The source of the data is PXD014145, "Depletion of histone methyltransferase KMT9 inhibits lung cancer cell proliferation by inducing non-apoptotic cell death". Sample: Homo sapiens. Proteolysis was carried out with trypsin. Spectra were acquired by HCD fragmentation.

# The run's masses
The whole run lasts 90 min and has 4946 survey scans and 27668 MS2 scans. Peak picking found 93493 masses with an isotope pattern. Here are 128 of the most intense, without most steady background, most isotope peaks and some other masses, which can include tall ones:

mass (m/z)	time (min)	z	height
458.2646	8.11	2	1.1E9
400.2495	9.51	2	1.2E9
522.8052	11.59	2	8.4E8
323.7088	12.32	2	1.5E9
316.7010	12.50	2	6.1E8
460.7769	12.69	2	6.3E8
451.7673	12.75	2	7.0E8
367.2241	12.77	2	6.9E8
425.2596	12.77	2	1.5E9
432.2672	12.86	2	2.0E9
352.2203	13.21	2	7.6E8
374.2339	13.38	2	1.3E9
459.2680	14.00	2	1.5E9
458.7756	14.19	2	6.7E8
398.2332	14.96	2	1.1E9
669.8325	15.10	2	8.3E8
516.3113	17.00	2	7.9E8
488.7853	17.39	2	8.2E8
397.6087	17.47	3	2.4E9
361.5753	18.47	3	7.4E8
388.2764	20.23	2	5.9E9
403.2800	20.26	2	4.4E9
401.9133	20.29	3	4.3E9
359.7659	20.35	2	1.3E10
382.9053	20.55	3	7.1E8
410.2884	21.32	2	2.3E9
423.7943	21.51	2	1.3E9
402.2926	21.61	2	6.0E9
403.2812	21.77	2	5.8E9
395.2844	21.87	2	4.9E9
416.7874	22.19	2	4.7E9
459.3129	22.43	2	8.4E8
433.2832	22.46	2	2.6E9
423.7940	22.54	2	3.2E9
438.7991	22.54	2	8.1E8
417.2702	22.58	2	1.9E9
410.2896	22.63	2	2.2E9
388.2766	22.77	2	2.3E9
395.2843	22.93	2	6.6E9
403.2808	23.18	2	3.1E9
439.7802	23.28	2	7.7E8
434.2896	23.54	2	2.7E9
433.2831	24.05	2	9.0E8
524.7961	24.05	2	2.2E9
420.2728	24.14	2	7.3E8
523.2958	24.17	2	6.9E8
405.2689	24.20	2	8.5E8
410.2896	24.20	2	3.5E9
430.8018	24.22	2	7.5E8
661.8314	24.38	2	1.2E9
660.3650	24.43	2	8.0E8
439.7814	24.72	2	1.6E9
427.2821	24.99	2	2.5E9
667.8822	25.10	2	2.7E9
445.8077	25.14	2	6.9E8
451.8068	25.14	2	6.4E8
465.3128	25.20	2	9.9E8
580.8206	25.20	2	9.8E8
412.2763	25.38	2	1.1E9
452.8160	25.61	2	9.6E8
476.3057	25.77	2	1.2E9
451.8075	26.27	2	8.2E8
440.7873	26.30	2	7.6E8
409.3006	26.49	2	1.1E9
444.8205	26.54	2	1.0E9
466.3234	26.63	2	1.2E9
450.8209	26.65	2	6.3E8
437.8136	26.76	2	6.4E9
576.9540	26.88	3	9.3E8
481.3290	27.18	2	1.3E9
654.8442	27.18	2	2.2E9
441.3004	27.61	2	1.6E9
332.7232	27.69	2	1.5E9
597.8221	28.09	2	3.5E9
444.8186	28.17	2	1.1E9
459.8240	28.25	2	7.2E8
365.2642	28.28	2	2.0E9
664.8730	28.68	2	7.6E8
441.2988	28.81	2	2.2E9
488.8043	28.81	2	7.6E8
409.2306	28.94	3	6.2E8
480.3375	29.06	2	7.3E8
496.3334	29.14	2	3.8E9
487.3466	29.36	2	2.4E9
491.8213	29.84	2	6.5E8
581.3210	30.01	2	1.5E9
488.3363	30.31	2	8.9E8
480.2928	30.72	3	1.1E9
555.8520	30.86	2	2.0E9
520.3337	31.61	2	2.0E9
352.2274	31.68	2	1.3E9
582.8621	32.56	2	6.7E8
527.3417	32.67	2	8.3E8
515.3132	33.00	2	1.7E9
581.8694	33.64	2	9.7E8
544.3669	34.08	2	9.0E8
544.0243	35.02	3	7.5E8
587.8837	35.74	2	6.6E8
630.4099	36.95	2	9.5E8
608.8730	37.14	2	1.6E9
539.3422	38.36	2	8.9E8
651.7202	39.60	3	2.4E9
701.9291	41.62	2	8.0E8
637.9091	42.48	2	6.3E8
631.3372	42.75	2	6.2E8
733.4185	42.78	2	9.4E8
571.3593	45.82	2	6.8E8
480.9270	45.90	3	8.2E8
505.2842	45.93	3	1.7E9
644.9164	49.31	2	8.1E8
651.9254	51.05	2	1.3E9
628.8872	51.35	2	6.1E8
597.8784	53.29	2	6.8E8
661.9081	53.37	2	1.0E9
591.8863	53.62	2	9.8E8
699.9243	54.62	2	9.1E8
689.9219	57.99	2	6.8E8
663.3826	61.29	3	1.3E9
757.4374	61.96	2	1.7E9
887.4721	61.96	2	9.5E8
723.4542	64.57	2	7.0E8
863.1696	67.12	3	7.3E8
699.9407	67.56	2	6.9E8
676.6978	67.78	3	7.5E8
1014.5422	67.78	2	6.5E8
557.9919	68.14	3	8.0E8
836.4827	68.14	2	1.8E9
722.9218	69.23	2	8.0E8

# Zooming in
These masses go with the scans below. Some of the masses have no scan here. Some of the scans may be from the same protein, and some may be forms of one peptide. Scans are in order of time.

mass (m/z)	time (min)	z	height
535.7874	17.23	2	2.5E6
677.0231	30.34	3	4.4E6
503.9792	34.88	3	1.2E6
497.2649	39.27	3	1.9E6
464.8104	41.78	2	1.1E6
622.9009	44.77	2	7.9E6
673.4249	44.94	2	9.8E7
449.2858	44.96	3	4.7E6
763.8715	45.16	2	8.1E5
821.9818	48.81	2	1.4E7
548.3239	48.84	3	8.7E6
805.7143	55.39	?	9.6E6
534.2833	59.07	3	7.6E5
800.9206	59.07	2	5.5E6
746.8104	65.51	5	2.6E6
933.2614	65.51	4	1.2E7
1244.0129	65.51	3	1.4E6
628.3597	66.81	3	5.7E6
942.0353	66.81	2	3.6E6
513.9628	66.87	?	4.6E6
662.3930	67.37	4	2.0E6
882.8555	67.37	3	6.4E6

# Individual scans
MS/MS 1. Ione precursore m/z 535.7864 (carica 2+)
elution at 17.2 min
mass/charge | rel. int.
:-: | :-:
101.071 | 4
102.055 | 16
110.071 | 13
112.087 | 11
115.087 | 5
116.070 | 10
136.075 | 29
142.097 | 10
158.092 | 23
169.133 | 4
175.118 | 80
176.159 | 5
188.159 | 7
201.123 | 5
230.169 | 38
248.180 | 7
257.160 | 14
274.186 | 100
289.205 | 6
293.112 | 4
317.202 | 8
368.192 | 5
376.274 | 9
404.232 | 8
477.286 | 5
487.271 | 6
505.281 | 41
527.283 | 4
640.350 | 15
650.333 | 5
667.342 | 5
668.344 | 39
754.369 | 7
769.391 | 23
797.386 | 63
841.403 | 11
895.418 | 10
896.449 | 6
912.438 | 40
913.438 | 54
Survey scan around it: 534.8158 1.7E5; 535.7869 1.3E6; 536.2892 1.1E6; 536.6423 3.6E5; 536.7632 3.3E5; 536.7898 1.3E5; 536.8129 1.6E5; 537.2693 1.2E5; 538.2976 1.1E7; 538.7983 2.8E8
Putative peptide: (tmt)-SSTYEVR (99%)
Labelled peaks:
| m/z | ion |
|---|---|
| 175.12 | y1 |
| 274.19 | y2 |
| 667.34 | y5 |
| 754.37 | y6 |
| 317.20 | b1 |
| 404.23 | b2 |
| 505.28 | b3 |
| 668.34 | b4 |
| 797.39 | b5 |
| 896.45 | b6 |
| 158.09 | y1-NH3 |
| 257.16 | y2-NH3 |
| 487.27 | b3-H2O |
| 650.33 | b4-H2O |
| 289.21 | a1 |
| 477.29 | a3 |
| 640.35 | a4 |
| 769.39 | a5 |
| 293.11 | internal YE |
| 102.06 | imm E |
| 112.09 | imm R-NH3 |
| 136.08 | imm Y |
| 230.17 | cleaved tag |

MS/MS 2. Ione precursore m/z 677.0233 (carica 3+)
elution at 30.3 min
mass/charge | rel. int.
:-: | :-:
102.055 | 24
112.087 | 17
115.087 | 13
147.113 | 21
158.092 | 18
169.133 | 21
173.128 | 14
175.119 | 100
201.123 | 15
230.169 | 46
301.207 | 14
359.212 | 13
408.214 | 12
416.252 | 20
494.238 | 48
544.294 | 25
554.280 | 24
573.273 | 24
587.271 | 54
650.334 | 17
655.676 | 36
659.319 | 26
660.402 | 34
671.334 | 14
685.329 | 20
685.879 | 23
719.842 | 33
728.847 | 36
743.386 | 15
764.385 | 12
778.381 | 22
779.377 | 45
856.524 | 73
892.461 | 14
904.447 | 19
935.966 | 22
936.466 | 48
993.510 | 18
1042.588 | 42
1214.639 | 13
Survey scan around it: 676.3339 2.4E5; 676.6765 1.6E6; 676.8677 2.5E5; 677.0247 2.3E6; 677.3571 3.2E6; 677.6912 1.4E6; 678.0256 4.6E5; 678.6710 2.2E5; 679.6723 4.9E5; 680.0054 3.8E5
Putative peptide: (tmt)-AGGEDRGDGEPVSVVTVR (99%)
Labelled peaks:
| m/z | ion |
|---|---|
| 175.12 | y1 |
| 660.40 | y6 |
| 856.52 | y8 |
| 1042.59 | y10 |
| 1214.64 | y12 |
| 685.88 | y13++ |
| 743.39 | y14++ |
| 301.21 | b1 |
| 544.29 | b4 |
| 659.32 | b5 |
| 408.21 | b6++ |
| 494.24 | b8++ |
| 587.27 | b10++ |
| 685.33 | b12++ |
| 728.85 | b13++ |
| 778.38 | b14++ |
| 158.09 | y1-NH3 |
| 719.84 | b13-H2O++ |
| 173.13 | internal VT-CO |
| 201.12 | internal VT |
| 102.06 | imm E |
| 112.09 | imm R-NH3 |
| 230.17 | cleaved tag |

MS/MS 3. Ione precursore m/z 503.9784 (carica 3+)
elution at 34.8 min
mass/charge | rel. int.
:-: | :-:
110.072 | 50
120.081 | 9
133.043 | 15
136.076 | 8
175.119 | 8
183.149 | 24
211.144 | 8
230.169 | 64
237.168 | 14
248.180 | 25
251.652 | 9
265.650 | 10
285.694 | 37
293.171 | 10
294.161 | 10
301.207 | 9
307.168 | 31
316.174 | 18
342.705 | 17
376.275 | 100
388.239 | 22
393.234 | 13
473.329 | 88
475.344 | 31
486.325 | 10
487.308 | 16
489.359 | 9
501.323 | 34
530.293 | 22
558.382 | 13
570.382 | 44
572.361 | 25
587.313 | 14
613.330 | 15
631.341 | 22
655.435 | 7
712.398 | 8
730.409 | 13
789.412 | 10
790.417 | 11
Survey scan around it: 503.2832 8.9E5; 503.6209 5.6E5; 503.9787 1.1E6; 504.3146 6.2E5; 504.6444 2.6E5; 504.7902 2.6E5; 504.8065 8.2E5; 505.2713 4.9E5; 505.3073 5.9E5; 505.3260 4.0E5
Putative peptide: (tmt)-YHTVPLPPK(tmt) (99%)
Labelled peaks:
| m/z | ion |
|---|---|
| 376.28 | y1 |
| 473.33 | y2 |
| 237.17 | y2++ |
| 570.38 | y3 |
| 285.69 | y3++ |
| 393.23 | b1 |
| 530.29 | b2 |
| 265.65 | b2++ |
| 631.34 | b3 |
| 316.17 | b3++ |
| 730.41 | b4 |
| 613.33 | b3-H2O |
| 307.17 | b3-H2O++ |
| 712.40 | b4-H2O |
| 183.15 | internal PL-CO |
| 211.14 | internal PL |
| 110.07 | imm H |
| 136.08 | imm Y |
| 230.17 | cleaved tag |

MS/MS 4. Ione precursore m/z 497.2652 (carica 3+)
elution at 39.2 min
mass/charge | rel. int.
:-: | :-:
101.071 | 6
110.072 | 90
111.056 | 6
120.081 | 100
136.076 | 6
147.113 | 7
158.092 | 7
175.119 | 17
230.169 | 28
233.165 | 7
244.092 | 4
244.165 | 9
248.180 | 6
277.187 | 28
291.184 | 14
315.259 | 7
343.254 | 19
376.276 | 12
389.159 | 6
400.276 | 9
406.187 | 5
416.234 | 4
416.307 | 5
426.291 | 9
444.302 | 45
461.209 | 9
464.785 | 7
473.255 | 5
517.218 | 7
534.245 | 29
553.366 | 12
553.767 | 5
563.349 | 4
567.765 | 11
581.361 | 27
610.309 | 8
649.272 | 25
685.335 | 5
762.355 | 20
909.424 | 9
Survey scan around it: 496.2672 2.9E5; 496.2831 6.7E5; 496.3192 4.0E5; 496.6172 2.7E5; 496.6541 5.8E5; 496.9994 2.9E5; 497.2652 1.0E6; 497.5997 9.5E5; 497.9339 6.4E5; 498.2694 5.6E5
Putative peptide: (tmt)-LTHFLDQC(cam)AR (99%)
Labelled peaks:
| m/z | ion |
|---|---|
| 175.12 | y1 |
| 406.19 | y3 |
| 534.25 | y4 |
| 649.27 | y5 |
| 762.36 | y6 |
| 909.42 | y7 |
| 343.25 | b1 |
| 444.30 | b2 |
| 581.36 | b3 |
| 291.18 | b3++ |
| 158.09 | y1-NH3 |
| 389.16 | y3-NH3 |
| 517.22 | y4-NH3 |
| 426.29 | b2-H2O |
| 563.35 | b3-H2O |
| 315.26 | a1 |
| 416.31 | a2 |
| 553.37 | a3 |
| 244.09 | internal DQ |
| 101.07 | imm Q |
| 110.07 | imm H |
| 120.08 | imm F |
| 230.17 | cleaved tag |

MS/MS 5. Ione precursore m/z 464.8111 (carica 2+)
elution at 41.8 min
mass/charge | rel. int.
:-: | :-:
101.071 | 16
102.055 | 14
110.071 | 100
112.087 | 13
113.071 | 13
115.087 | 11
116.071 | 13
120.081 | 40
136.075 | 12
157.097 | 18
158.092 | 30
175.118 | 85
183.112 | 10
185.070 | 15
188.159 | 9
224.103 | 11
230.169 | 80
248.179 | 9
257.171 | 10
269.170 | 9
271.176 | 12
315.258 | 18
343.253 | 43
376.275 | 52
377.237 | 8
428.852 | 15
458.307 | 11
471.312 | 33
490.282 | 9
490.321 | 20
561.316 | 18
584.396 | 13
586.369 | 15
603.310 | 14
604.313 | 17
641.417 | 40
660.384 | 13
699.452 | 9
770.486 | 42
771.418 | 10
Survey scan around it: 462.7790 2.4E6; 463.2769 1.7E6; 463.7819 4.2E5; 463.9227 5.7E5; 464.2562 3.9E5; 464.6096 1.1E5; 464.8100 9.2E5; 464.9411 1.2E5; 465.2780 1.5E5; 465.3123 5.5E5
Putative peptide: (tmt)-LAGLIGR (40%); alternatively (tmt)-VAALGLR (5%); alternatively something else (55%)
More than one peptide fits the precursor and some of the fragments.
Labelled peaks for the leading candidate:
| m/z | ion |
|---|---|
| 175.12 | y1 |
| 458.31 | y4 |
| 586.37 | y6 |
| 343.25 | b1 |
| 471.31 | b3 |
| 584.40 | b4 |
| 158.09 | y1-NH3 |
| 315.26 | a1 |
| 112.09 | imm R-NH3 |
| 230.17 | cleaved tag |

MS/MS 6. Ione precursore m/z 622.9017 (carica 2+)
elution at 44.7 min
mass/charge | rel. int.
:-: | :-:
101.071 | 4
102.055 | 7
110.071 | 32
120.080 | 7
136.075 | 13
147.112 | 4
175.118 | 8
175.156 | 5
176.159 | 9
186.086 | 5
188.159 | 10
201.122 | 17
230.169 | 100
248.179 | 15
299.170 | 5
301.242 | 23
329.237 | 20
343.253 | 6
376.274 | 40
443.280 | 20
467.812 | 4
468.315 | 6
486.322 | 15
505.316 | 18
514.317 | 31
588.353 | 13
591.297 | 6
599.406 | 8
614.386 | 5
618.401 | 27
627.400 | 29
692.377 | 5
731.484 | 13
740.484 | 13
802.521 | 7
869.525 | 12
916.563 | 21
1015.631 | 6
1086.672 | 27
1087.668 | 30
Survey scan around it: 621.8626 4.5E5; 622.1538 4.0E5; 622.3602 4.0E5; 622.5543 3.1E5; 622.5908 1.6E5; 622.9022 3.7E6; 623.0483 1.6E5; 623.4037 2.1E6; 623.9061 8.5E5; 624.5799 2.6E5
Putative peptide: (tmt)-VNAILEK(tmt) (99%)
Labelled peaks:
| m/z | ion |
|---|---|
| 376.27 | y1 |
| 505.32 | y2 |
| 618.40 | y3 |
| 731.48 | y4 |
| 802.52 | y5 |
| 916.56 | y6 |
| 329.24 | b1 |
| 443.28 | b2 |
| 514.32 | b3 |
| 627.40 | b4 |
| 740.48 | b5 |
| 869.53 | b6 |
| 301.24 | a1 |
| 486.32 | a3 |
| 599.41 | a4 |
| 614.39 | precursor-NH3++ |
| 186.09 | internal NA |
| 299.17 | internal NAI |
| 102.06 | imm E |
| 230.17 | cleaved tag |

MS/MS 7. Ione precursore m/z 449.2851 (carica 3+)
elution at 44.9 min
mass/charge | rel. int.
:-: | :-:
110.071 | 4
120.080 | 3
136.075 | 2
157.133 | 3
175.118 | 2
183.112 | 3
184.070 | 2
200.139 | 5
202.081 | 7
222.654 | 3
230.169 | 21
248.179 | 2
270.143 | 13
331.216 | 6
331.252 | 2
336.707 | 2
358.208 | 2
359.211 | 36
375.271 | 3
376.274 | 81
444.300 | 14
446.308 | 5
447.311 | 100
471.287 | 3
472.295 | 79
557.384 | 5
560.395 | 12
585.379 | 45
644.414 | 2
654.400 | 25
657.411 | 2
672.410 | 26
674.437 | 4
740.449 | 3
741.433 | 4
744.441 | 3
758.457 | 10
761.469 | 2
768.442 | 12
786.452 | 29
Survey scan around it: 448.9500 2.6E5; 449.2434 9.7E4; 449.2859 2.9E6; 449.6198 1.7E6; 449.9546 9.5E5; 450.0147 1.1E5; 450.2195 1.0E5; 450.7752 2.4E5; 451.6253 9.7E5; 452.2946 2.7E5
Putative peptide: (tmt)-EIISNLAK(tmt) (99%)
Labelled peaks:
| m/z | ion |
|---|---|
| 376.27 | y1 |
| 447.31 | y2 |
| 560.40 | y3 |
| 674.44 | y4 |
| 761.47 | y5 |
| 359.21 | b1 |
| 472.30 | b2 |
| 585.38 | b3 |
| 672.41 | b4 |
| 786.45 | b5 |
| 657.41 | y4-NH3 |
| 744.44 | y5-NH3 |
| 654.40 | b4-H2O |
| 768.44 | b5-H2O |
| 331.22 | a1 |
| 444.30 | a2 |
| 557.38 | a3 |
| 644.41 | a4 |
| 758.46 | a5 |
| 184.07 | internal SN-H2O |
| 202.08 | internal SN |
| 230.17 | cleaved tag |

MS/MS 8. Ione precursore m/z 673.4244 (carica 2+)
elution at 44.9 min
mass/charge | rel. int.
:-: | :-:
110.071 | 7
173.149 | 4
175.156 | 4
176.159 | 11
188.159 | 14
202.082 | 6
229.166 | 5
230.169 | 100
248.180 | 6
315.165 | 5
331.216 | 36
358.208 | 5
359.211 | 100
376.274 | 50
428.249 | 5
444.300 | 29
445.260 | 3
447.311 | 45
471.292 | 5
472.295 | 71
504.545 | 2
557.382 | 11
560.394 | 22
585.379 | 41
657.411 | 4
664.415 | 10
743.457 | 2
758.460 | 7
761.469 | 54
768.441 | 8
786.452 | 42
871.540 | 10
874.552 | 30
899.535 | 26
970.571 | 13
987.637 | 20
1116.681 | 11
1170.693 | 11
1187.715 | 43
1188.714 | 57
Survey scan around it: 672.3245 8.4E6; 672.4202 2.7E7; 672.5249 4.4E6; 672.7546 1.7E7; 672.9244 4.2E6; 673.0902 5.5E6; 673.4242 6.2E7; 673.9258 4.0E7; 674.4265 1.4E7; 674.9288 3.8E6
The same neutral mass as scan 7, in a different charge state and at about the same time. Shared peaks include that scan's b1, b2, b3, b5, y1, y2, y3 and y5.
Putative peptide: (tmt)-EIISNLAK(tmt) (99%)
Labelled peaks:
| m/z | ion |
|---|---|
| 376.27 | y1 |
| 447.31 | y2 |
| 560.39 | y3 |
| 761.47 | y5 |
| 874.55 | y6 |
| 987.64 | y7 |
| 359.21 | b1 |
| 472.30 | b2 |
| 585.38 | b3 |
| 786.45 | b5 |
| 899.54 | b6 |
| 970.57 | b7 |
| 657.41 | y4-NH3 |
| 743.46 | y5-H2O |
| 768.44 | b5-H2O |
| 331.22 | a1 |
| 444.30 | a2 |
| 557.38 | a3 |
| 758.46 | a5 |
| 871.54 | a6 |
| 664.42 | precursor-H2O++ |
| 202.08 | internal SN |
| 315.17 | internal ISN |
| 428.25 | internal IISN |
| 230.17 | cleaved tag |

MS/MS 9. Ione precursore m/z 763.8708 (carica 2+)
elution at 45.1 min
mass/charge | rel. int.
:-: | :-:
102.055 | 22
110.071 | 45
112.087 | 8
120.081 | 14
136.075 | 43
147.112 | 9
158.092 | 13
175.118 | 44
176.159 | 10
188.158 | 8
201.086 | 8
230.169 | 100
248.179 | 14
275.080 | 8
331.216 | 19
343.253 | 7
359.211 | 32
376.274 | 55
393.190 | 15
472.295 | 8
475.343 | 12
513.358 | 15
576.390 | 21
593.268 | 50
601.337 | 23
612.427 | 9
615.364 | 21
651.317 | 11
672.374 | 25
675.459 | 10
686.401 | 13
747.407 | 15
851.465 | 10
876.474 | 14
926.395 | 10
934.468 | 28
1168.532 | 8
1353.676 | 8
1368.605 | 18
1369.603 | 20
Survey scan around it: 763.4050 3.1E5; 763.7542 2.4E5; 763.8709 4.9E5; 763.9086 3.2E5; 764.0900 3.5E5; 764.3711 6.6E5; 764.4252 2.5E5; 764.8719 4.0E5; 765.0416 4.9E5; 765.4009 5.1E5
Putative peptide: (tmt)-EIEAFDAESMR (99%)
Labelled peaks:
| m/z | ion |
|---|---|
| 175.12 | y1 |
| 393.19 | y3 |
| 593.27 | y5 |
| 926.40 | y8 |
| 1168.53 | y10 |
| 359.21 | b1 |
| 472.30 | b2 |
| 601.34 | b3 |
| 672.37 | b4 |
| 934.47 | b6 |
| 158.09 | y1-NH3 |
| 331.22 | a1 |
| 102.06 | imm E |
| 112.09 | imm R-NH3 |
| 120.08 | imm F |
| 230.17 | cleaved tag |

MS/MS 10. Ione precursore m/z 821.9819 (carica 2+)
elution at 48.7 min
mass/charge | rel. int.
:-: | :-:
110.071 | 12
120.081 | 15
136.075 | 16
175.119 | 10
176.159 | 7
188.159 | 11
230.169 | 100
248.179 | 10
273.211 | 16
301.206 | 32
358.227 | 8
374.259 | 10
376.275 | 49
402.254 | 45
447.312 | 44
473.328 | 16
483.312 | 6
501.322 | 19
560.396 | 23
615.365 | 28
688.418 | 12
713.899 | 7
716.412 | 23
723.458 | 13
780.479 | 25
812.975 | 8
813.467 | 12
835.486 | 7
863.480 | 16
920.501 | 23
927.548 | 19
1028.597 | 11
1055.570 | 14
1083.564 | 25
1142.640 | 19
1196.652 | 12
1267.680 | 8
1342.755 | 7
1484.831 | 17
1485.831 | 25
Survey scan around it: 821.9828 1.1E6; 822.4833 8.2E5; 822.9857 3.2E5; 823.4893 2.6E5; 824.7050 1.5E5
Putative peptide: (tmt)-ATVNTFGYIAK(tmt) (99%)
Labelled peaks:
| m/z | ion |
|---|---|
| 376.28 | y1 |
| 447.31 | y2 |
| 560.40 | y3 |
| 723.46 | y4 |
| 780.48 | y5 |
| 927.55 | y6 |
| 1028.60 | y7 |
| 1142.64 | y8 |
| 1342.76 | y10 |
| 301.21 | b1 |
| 402.25 | b2 |
| 501.32 | b3 |
| 615.37 | b4 |
| 716.41 | b5 |
| 863.48 | b6 |
| 920.50 | b7 |
| 1083.56 | b8 |
| 1196.65 | b9 |
| 1267.68 | b10 |
| 483.31 | b3-H2O |
| 273.21 | a1 |
| 374.26 | a2 |
| 473.33 | a3 |
| 688.42 | a5 |
| 835.49 | a6 |
| 1055.57 | a8 |
| 812.98 | precursor-H2O++ |
| 813.47 | precursor-NH3++ |
| 120.08 | imm F |
| 136.08 | imm Y |
| 230.17 | cleaved tag |

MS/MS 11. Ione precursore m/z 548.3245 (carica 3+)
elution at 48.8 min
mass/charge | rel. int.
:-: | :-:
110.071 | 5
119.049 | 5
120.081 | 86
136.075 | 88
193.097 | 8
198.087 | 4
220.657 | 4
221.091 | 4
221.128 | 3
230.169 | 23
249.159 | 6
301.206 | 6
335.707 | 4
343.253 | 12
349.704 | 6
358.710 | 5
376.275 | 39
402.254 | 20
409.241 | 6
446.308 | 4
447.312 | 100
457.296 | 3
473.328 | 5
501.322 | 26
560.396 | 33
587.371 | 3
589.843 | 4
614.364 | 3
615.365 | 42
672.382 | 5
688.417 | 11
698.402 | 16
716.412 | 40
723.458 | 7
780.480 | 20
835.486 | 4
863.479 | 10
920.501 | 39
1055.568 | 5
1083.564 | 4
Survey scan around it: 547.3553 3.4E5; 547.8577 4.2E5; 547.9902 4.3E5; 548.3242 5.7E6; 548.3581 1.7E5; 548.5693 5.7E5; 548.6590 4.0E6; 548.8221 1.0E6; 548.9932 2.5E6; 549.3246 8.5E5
Same neutral mass as scan 10, at another charge and at about the same time. The peaks in common include scan 10's b6, b7, b8, y1, y2, y3, y4 and y5.
Putative peptide: (tmt)-ATVNTFGYIAK(tmt) (99%)
Labelled peaks:
| m/z | ion |
|---|---|
| 376.28 | y1 |
| 447.31 | y2 |
| 560.40 | y3 |
| 723.46 | y4 |
| 780.48 | y5 |
| 301.21 | b1 |
| 402.25 | b2 |
| 501.32 | b3 |
| 615.37 | b4 |
| 716.41 | b5 |
| 863.48 | b6 |
| 920.50 | b7 |
| 1083.56 | b8 |
| 698.40 | b5-H2O |
| 473.33 | a3 |
| 587.37 | a4 |
| 688.42 | a5 |
| 835.49 | a6 |
| 1055.57 | a8 |
| 193.10 | internal GY-CO |
| 221.09 | internal GY |
| 120.08 | imm F |
| 136.08 | imm Y |
| 230.17 | cleaved tag |

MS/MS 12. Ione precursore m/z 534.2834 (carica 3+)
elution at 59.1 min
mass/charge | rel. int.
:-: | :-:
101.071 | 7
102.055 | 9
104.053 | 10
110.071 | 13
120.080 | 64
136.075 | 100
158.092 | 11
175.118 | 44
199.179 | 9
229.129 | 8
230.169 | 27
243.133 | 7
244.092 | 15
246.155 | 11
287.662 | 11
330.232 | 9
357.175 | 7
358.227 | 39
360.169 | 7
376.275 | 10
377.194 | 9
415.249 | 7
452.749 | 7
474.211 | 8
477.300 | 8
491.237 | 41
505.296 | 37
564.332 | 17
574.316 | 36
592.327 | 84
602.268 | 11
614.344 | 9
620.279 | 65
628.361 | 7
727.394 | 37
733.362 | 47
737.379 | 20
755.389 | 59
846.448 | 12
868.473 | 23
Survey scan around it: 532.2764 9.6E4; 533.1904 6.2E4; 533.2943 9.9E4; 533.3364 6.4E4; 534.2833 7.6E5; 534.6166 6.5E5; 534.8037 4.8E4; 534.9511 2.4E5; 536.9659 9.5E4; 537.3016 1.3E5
Putative peptide: (tmt)-QFSYLIENMAR (99%)
Labelled peaks:
| m/z | ion |
|---|---|
| 175.12 | y1 |
| 246.16 | y2 |
| 377.19 | y3 |
| 491.24 | y4 |
| 620.28 | y5 |
| 733.36 | y6 |
| 846.45 | y7 |
| 358.23 | b1 |
| 505.30 | b2 |
| 592.33 | b3 |
| 755.39 | b4 |
| 868.47 | b5 |
| 158.09 | y1-NH3 |
| 229.13 | y2-NH3 |
| 360.17 | y3-NH3 |
| 474.21 | y4-NH3 |
| 602.27 | y5-H2O |
| 574.32 | b3-H2O |
| 737.38 | b4-H2O |
| 330.23 | a1 |
| 477.30 | a2 |
| 564.33 | a3 |
| 727.39 | a4 |
| 243.13 | internal IE |
| 244.09 | internal EN |
| 357.18 | internal IEN |
| 101.07 | imm Q |
| 102.06 | imm E |
| 104.05 | imm M |
| 120.08 | imm F |
| 136.08 | imm Y |
| 230.17 | cleaved tag |

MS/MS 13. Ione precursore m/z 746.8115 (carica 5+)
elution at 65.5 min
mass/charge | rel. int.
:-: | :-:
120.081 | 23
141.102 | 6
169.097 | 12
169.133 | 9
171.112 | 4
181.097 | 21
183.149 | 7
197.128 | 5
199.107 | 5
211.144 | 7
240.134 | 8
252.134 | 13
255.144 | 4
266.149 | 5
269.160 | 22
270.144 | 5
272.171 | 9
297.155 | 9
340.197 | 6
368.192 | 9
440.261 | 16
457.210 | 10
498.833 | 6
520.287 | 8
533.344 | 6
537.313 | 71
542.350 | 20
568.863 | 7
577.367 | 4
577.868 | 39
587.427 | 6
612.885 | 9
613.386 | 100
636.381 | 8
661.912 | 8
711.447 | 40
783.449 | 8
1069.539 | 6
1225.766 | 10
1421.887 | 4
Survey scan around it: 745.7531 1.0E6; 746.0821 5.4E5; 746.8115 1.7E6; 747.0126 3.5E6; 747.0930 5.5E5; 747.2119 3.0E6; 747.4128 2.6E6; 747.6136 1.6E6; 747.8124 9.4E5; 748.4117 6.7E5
Putative peptide: (tmt)-K(tmt)PAAGLSAAPVPTAPAAGAPLMDFGNDFVPPAPR (90%)
Labelled peaks:
| m/z | ion |
|---|---|
| 272.17 | y2 |
| 440.26 | y4 |
| 537.31 | y5 |
| 269.16 | y5++ |
| 636.38 | y6 |
| 783.45 | y7 |
| 1069.54 | y10 |
| 587.43 | b1 |
| 498.83 | b6++ |
| 542.35 | b7++ |
| 577.87 | b8++ |
| 1225.77 | b9 |
| 613.39 | b9++ |
| 661.91 | b10++ |
| 1421.89 | b11 |
| 711.45 | b11++ |
| 255.14 | y2-NH3 |
| 520.29 | y5-NH3 |
| 533.34 | b7-H2O++ |
| 568.86 | b8-H2O++ |
| 141.10 | internal PA-CO |
| 169.10 | internal PA |
| 169.13 | internal PV-CO |
| 171.11 | internal GL |
| 181.10 | internal PT-H2O |
| 183.15 | internal PL-CO |
| 197.13 | internal PV |
| 199.11 | internal PT |
| 211.14 | internal PL |
| 240.13 | internal PAA |
| 252.13 | internal PTA-H2O |
| 266.15 | internal PPA |
| 270.14 | internal PTA |
| 297.16 | internal PAAG |
| 368.19 | internal PAAGA |
| 457.21 | internal PLMD |
| 120.08 | imm F |

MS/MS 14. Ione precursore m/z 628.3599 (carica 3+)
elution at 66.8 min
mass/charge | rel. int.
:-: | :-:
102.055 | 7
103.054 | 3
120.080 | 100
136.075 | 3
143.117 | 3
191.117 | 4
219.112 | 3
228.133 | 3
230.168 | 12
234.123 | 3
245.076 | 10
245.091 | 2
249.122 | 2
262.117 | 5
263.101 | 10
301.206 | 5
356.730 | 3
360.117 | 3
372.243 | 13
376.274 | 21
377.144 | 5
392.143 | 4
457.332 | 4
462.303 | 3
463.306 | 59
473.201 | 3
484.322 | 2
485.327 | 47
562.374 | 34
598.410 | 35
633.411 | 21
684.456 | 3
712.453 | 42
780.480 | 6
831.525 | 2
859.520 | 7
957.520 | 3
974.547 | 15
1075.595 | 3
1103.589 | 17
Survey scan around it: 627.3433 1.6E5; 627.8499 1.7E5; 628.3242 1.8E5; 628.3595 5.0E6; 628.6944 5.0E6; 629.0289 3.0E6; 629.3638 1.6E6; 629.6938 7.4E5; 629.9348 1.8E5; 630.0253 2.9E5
Putative peptide: (tmt)-AALLNFDEFAVSK(tmt) (99%)
Labelled peaks:
| m/z | ion |
|---|---|
| 376.27 | y1 |
| 463.31 | y2 |
| 562.37 | y3 |
| 633.41 | y4 |
| 780.48 | y5 |
| 301.21 | b1 |
| 372.24 | b2 |
| 485.33 | b3 |
| 598.41 | b4 |
| 712.45 | b5 |
| 859.52 | b6 |
| 974.55 | b7 |
| 1103.59 | b8 |
| 957.52 | b7-NH3 |
| 457.33 | a3 |
| 684.46 | a5 |
| 831.53 | a6 |
| 1075.60 | a8 |
| 191.12 | internal FA-CO |
| 219.11 | internal FA |
| 228.13 | internal LN |
| 234.12 | internal NF-CO |
| 245.08 | internal DE |
| 262.12 | internal NF |
| 263.10 | internal FD |
| 377.14 | internal NFD |
| 392.14 | internal FDE |
| 102.06 | imm E |
| 120.08 | imm F |
| 230.17 | cleaved tag |

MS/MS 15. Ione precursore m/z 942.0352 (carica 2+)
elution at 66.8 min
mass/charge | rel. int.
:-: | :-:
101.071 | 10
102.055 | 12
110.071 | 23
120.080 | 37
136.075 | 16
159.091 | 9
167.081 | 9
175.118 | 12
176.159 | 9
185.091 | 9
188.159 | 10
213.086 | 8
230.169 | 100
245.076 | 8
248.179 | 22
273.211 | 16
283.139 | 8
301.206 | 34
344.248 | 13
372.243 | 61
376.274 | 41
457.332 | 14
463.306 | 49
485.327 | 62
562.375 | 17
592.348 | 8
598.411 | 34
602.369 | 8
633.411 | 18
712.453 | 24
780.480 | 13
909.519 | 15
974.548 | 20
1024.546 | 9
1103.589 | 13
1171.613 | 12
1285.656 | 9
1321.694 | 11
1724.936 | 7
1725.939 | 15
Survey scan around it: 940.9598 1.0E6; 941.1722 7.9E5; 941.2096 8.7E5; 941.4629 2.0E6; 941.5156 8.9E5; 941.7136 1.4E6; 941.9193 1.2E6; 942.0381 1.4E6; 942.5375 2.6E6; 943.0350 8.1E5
Same neutral mass as scan 14, in a different charge state and at about the same time. Shared peaks include scan 14's b5, b7, b8, y1, y2, y3, y4 and y5.
Putative peptide: (tmt)-AALLNFDEFAVSK(tmt) (99%)
Labelled peaks:
| m/z | ion |
|---|---|
| 376.27 | y1 |
| 463.31 | y2 |
| 562.38 | y3 |
| 633.41 | y4 |
| 780.48 | y5 |
| 909.52 | y6 |
| 1024.55 | y7 |
| 1171.61 | y8 |
| 1285.66 | y9 |
| 301.21 | b1 |
| 372.24 | b2 |
| 485.33 | b3 |
| 598.41 | b4 |
| 712.45 | b5 |
| 974.55 | b7 |
| 1103.59 | b8 |
| 1321.69 | b10 |
| 273.21 | a1 |
| 344.25 | a2 |
| 457.33 | a3 |
| 245.08 | internal DE |
| 102.06 | imm E |
| 120.08 | imm F |
| 230.17 | cleaved tag |

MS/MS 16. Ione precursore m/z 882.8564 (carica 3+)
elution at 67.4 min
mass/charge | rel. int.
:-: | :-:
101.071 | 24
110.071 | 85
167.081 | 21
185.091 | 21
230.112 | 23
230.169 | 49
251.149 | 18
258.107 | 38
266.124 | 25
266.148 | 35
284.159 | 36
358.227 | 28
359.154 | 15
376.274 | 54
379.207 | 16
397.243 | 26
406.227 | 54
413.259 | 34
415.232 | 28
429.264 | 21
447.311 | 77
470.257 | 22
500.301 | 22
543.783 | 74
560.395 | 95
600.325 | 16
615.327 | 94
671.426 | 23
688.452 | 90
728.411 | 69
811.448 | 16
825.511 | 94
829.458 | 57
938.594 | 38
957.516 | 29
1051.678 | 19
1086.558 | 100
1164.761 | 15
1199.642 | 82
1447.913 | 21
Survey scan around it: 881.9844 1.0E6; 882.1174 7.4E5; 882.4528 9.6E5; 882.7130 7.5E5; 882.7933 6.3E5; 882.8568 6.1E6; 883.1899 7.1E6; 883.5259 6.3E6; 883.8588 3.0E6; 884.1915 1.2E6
Putative peptide: (tmt)-QAADLTQELPSVLLLHQLAK(tmt) (99%)
Labelled peaks:
| m/z | ion |
|---|---|
| 376.27 | y1 |
| 447.31 | y2 |
| 560.40 | y3 |
| 688.45 | y4 |
| 825.51 | y5 |
| 413.26 | y5++ |
| 938.59 | y6 |
| 1051.68 | y7 |
| 1164.76 | y8 |
| 1447.91 | y11 |
| 358.23 | b1 |
| 429.26 | b2 |
| 500.30 | b3 |
| 615.33 | b4 |
| 728.41 | b5 |
| 829.46 | b6 |
| 957.52 | b7 |
| 1086.56 | b8 |
| 1199.64 | b9 |
| 671.43 | y4-NH3 |
| 811.45 | b6-H2O |
| 167.08 | internal PS-H2O |
| 185.09 | internal PS |
| 230.11 | internal TQ |
| 251.15 | internal LH |
| 258.11 | internal QE |
| 266.12 | internal HQ |
| 266.15 | internal PSV-H2O |
| 284.16 | internal PSV |
| 359.15 | internal TQE |
| 379.21 | internal LHQ |
| 397.24 | internal LPSV |
| 101.07 | imm Q |
| 110.07 | imm H |
| 230.17 | cleaved tag |

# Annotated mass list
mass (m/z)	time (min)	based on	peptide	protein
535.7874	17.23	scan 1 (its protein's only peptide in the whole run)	(tmt)-SSTYEVR	ISG15 (rests on one peptide)
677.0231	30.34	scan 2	(tmt)-AGGEDRGDGEPVSVVTVR	FHOD1
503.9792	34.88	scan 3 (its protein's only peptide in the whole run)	(tmt)-YHTVPLPPK(tmt)	TMEM126B (rests on one peptide)
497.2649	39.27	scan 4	(tmt)-LTHFLDQC(cam)AR	FHOD1
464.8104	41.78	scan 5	(tmt)-LAGLIGR (only a guess)	-
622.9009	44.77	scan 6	(tmt)-VNAILEK(tmt)	FHOD1
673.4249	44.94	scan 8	(tmt)-EIISNLAK(tmt)	SF3B1
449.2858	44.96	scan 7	(tmt)-EIISNLAK(tmt)	SF3B1
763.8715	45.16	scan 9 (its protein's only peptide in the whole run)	(tmt)-EIEAFDAESMR	TAOK2 (rests on one peptide)
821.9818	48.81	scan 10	(tmt)-ATVNTFGYIAK(tmt)	SF3B1
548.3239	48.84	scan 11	(tmt)-ATVNTFGYIAK(tmt)	SF3B1
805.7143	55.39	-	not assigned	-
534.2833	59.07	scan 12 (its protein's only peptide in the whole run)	(tmt)-QFSYLIENMAR	MRPS2 (rests on one peptide)
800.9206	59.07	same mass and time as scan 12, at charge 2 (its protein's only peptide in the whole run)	(tmt)-QFSYLIENMAR	MRPS2 (rests on one peptide)
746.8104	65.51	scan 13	(tmt)-K(tmt)PAAGLSAAPVPTAPAAGAPLMDFGNDFVPPAPR	RTN4 (or a close relative)
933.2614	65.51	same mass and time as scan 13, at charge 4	(tmt)-K(tmt)PAAGLSAAPVPTAPAAGAPLMDFGNDFVPPAPR	RTN4 (or a close relative)
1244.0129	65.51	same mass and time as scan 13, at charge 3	(tmt)-K(tmt)PAAGLSAAPVPTAPAAGAPLMDFGNDFVPPAPR	RTN4 (or a close relative)
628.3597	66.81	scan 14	(tmt)-AALLNFDEFAVSK(tmt)	FHOD1
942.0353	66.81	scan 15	(tmt)-AALLNFDEFAVSK(tmt)	FHOD1
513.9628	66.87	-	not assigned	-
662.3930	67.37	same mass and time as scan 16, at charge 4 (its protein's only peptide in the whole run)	(tmt)-QAADLTQELPSVLLLHQLAK(tmt)	B3GLCT (rests on one peptide)
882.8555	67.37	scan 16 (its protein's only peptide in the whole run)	(tmt)-QAADLTQELPSVLLLHQLAK(tmt)	B3GLCT (rests on one peptide)

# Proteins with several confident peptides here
- Scans 2, 4, 6, 14 and 15: 4 peptides of FH1/FH2 domain-containing protein 1 (FHOD1, Q9Y613). These scans cover residues 2-19, 120-126, 718-730 and 929-938 of its 1164 residues.
- Scans 7, 8, 10 and 11: 2 peptides of Splicing factor 3B subunit 1 (SF3B1, O75533). These scans cover residues 595-602 and 1076-1086 of its 1304 residues.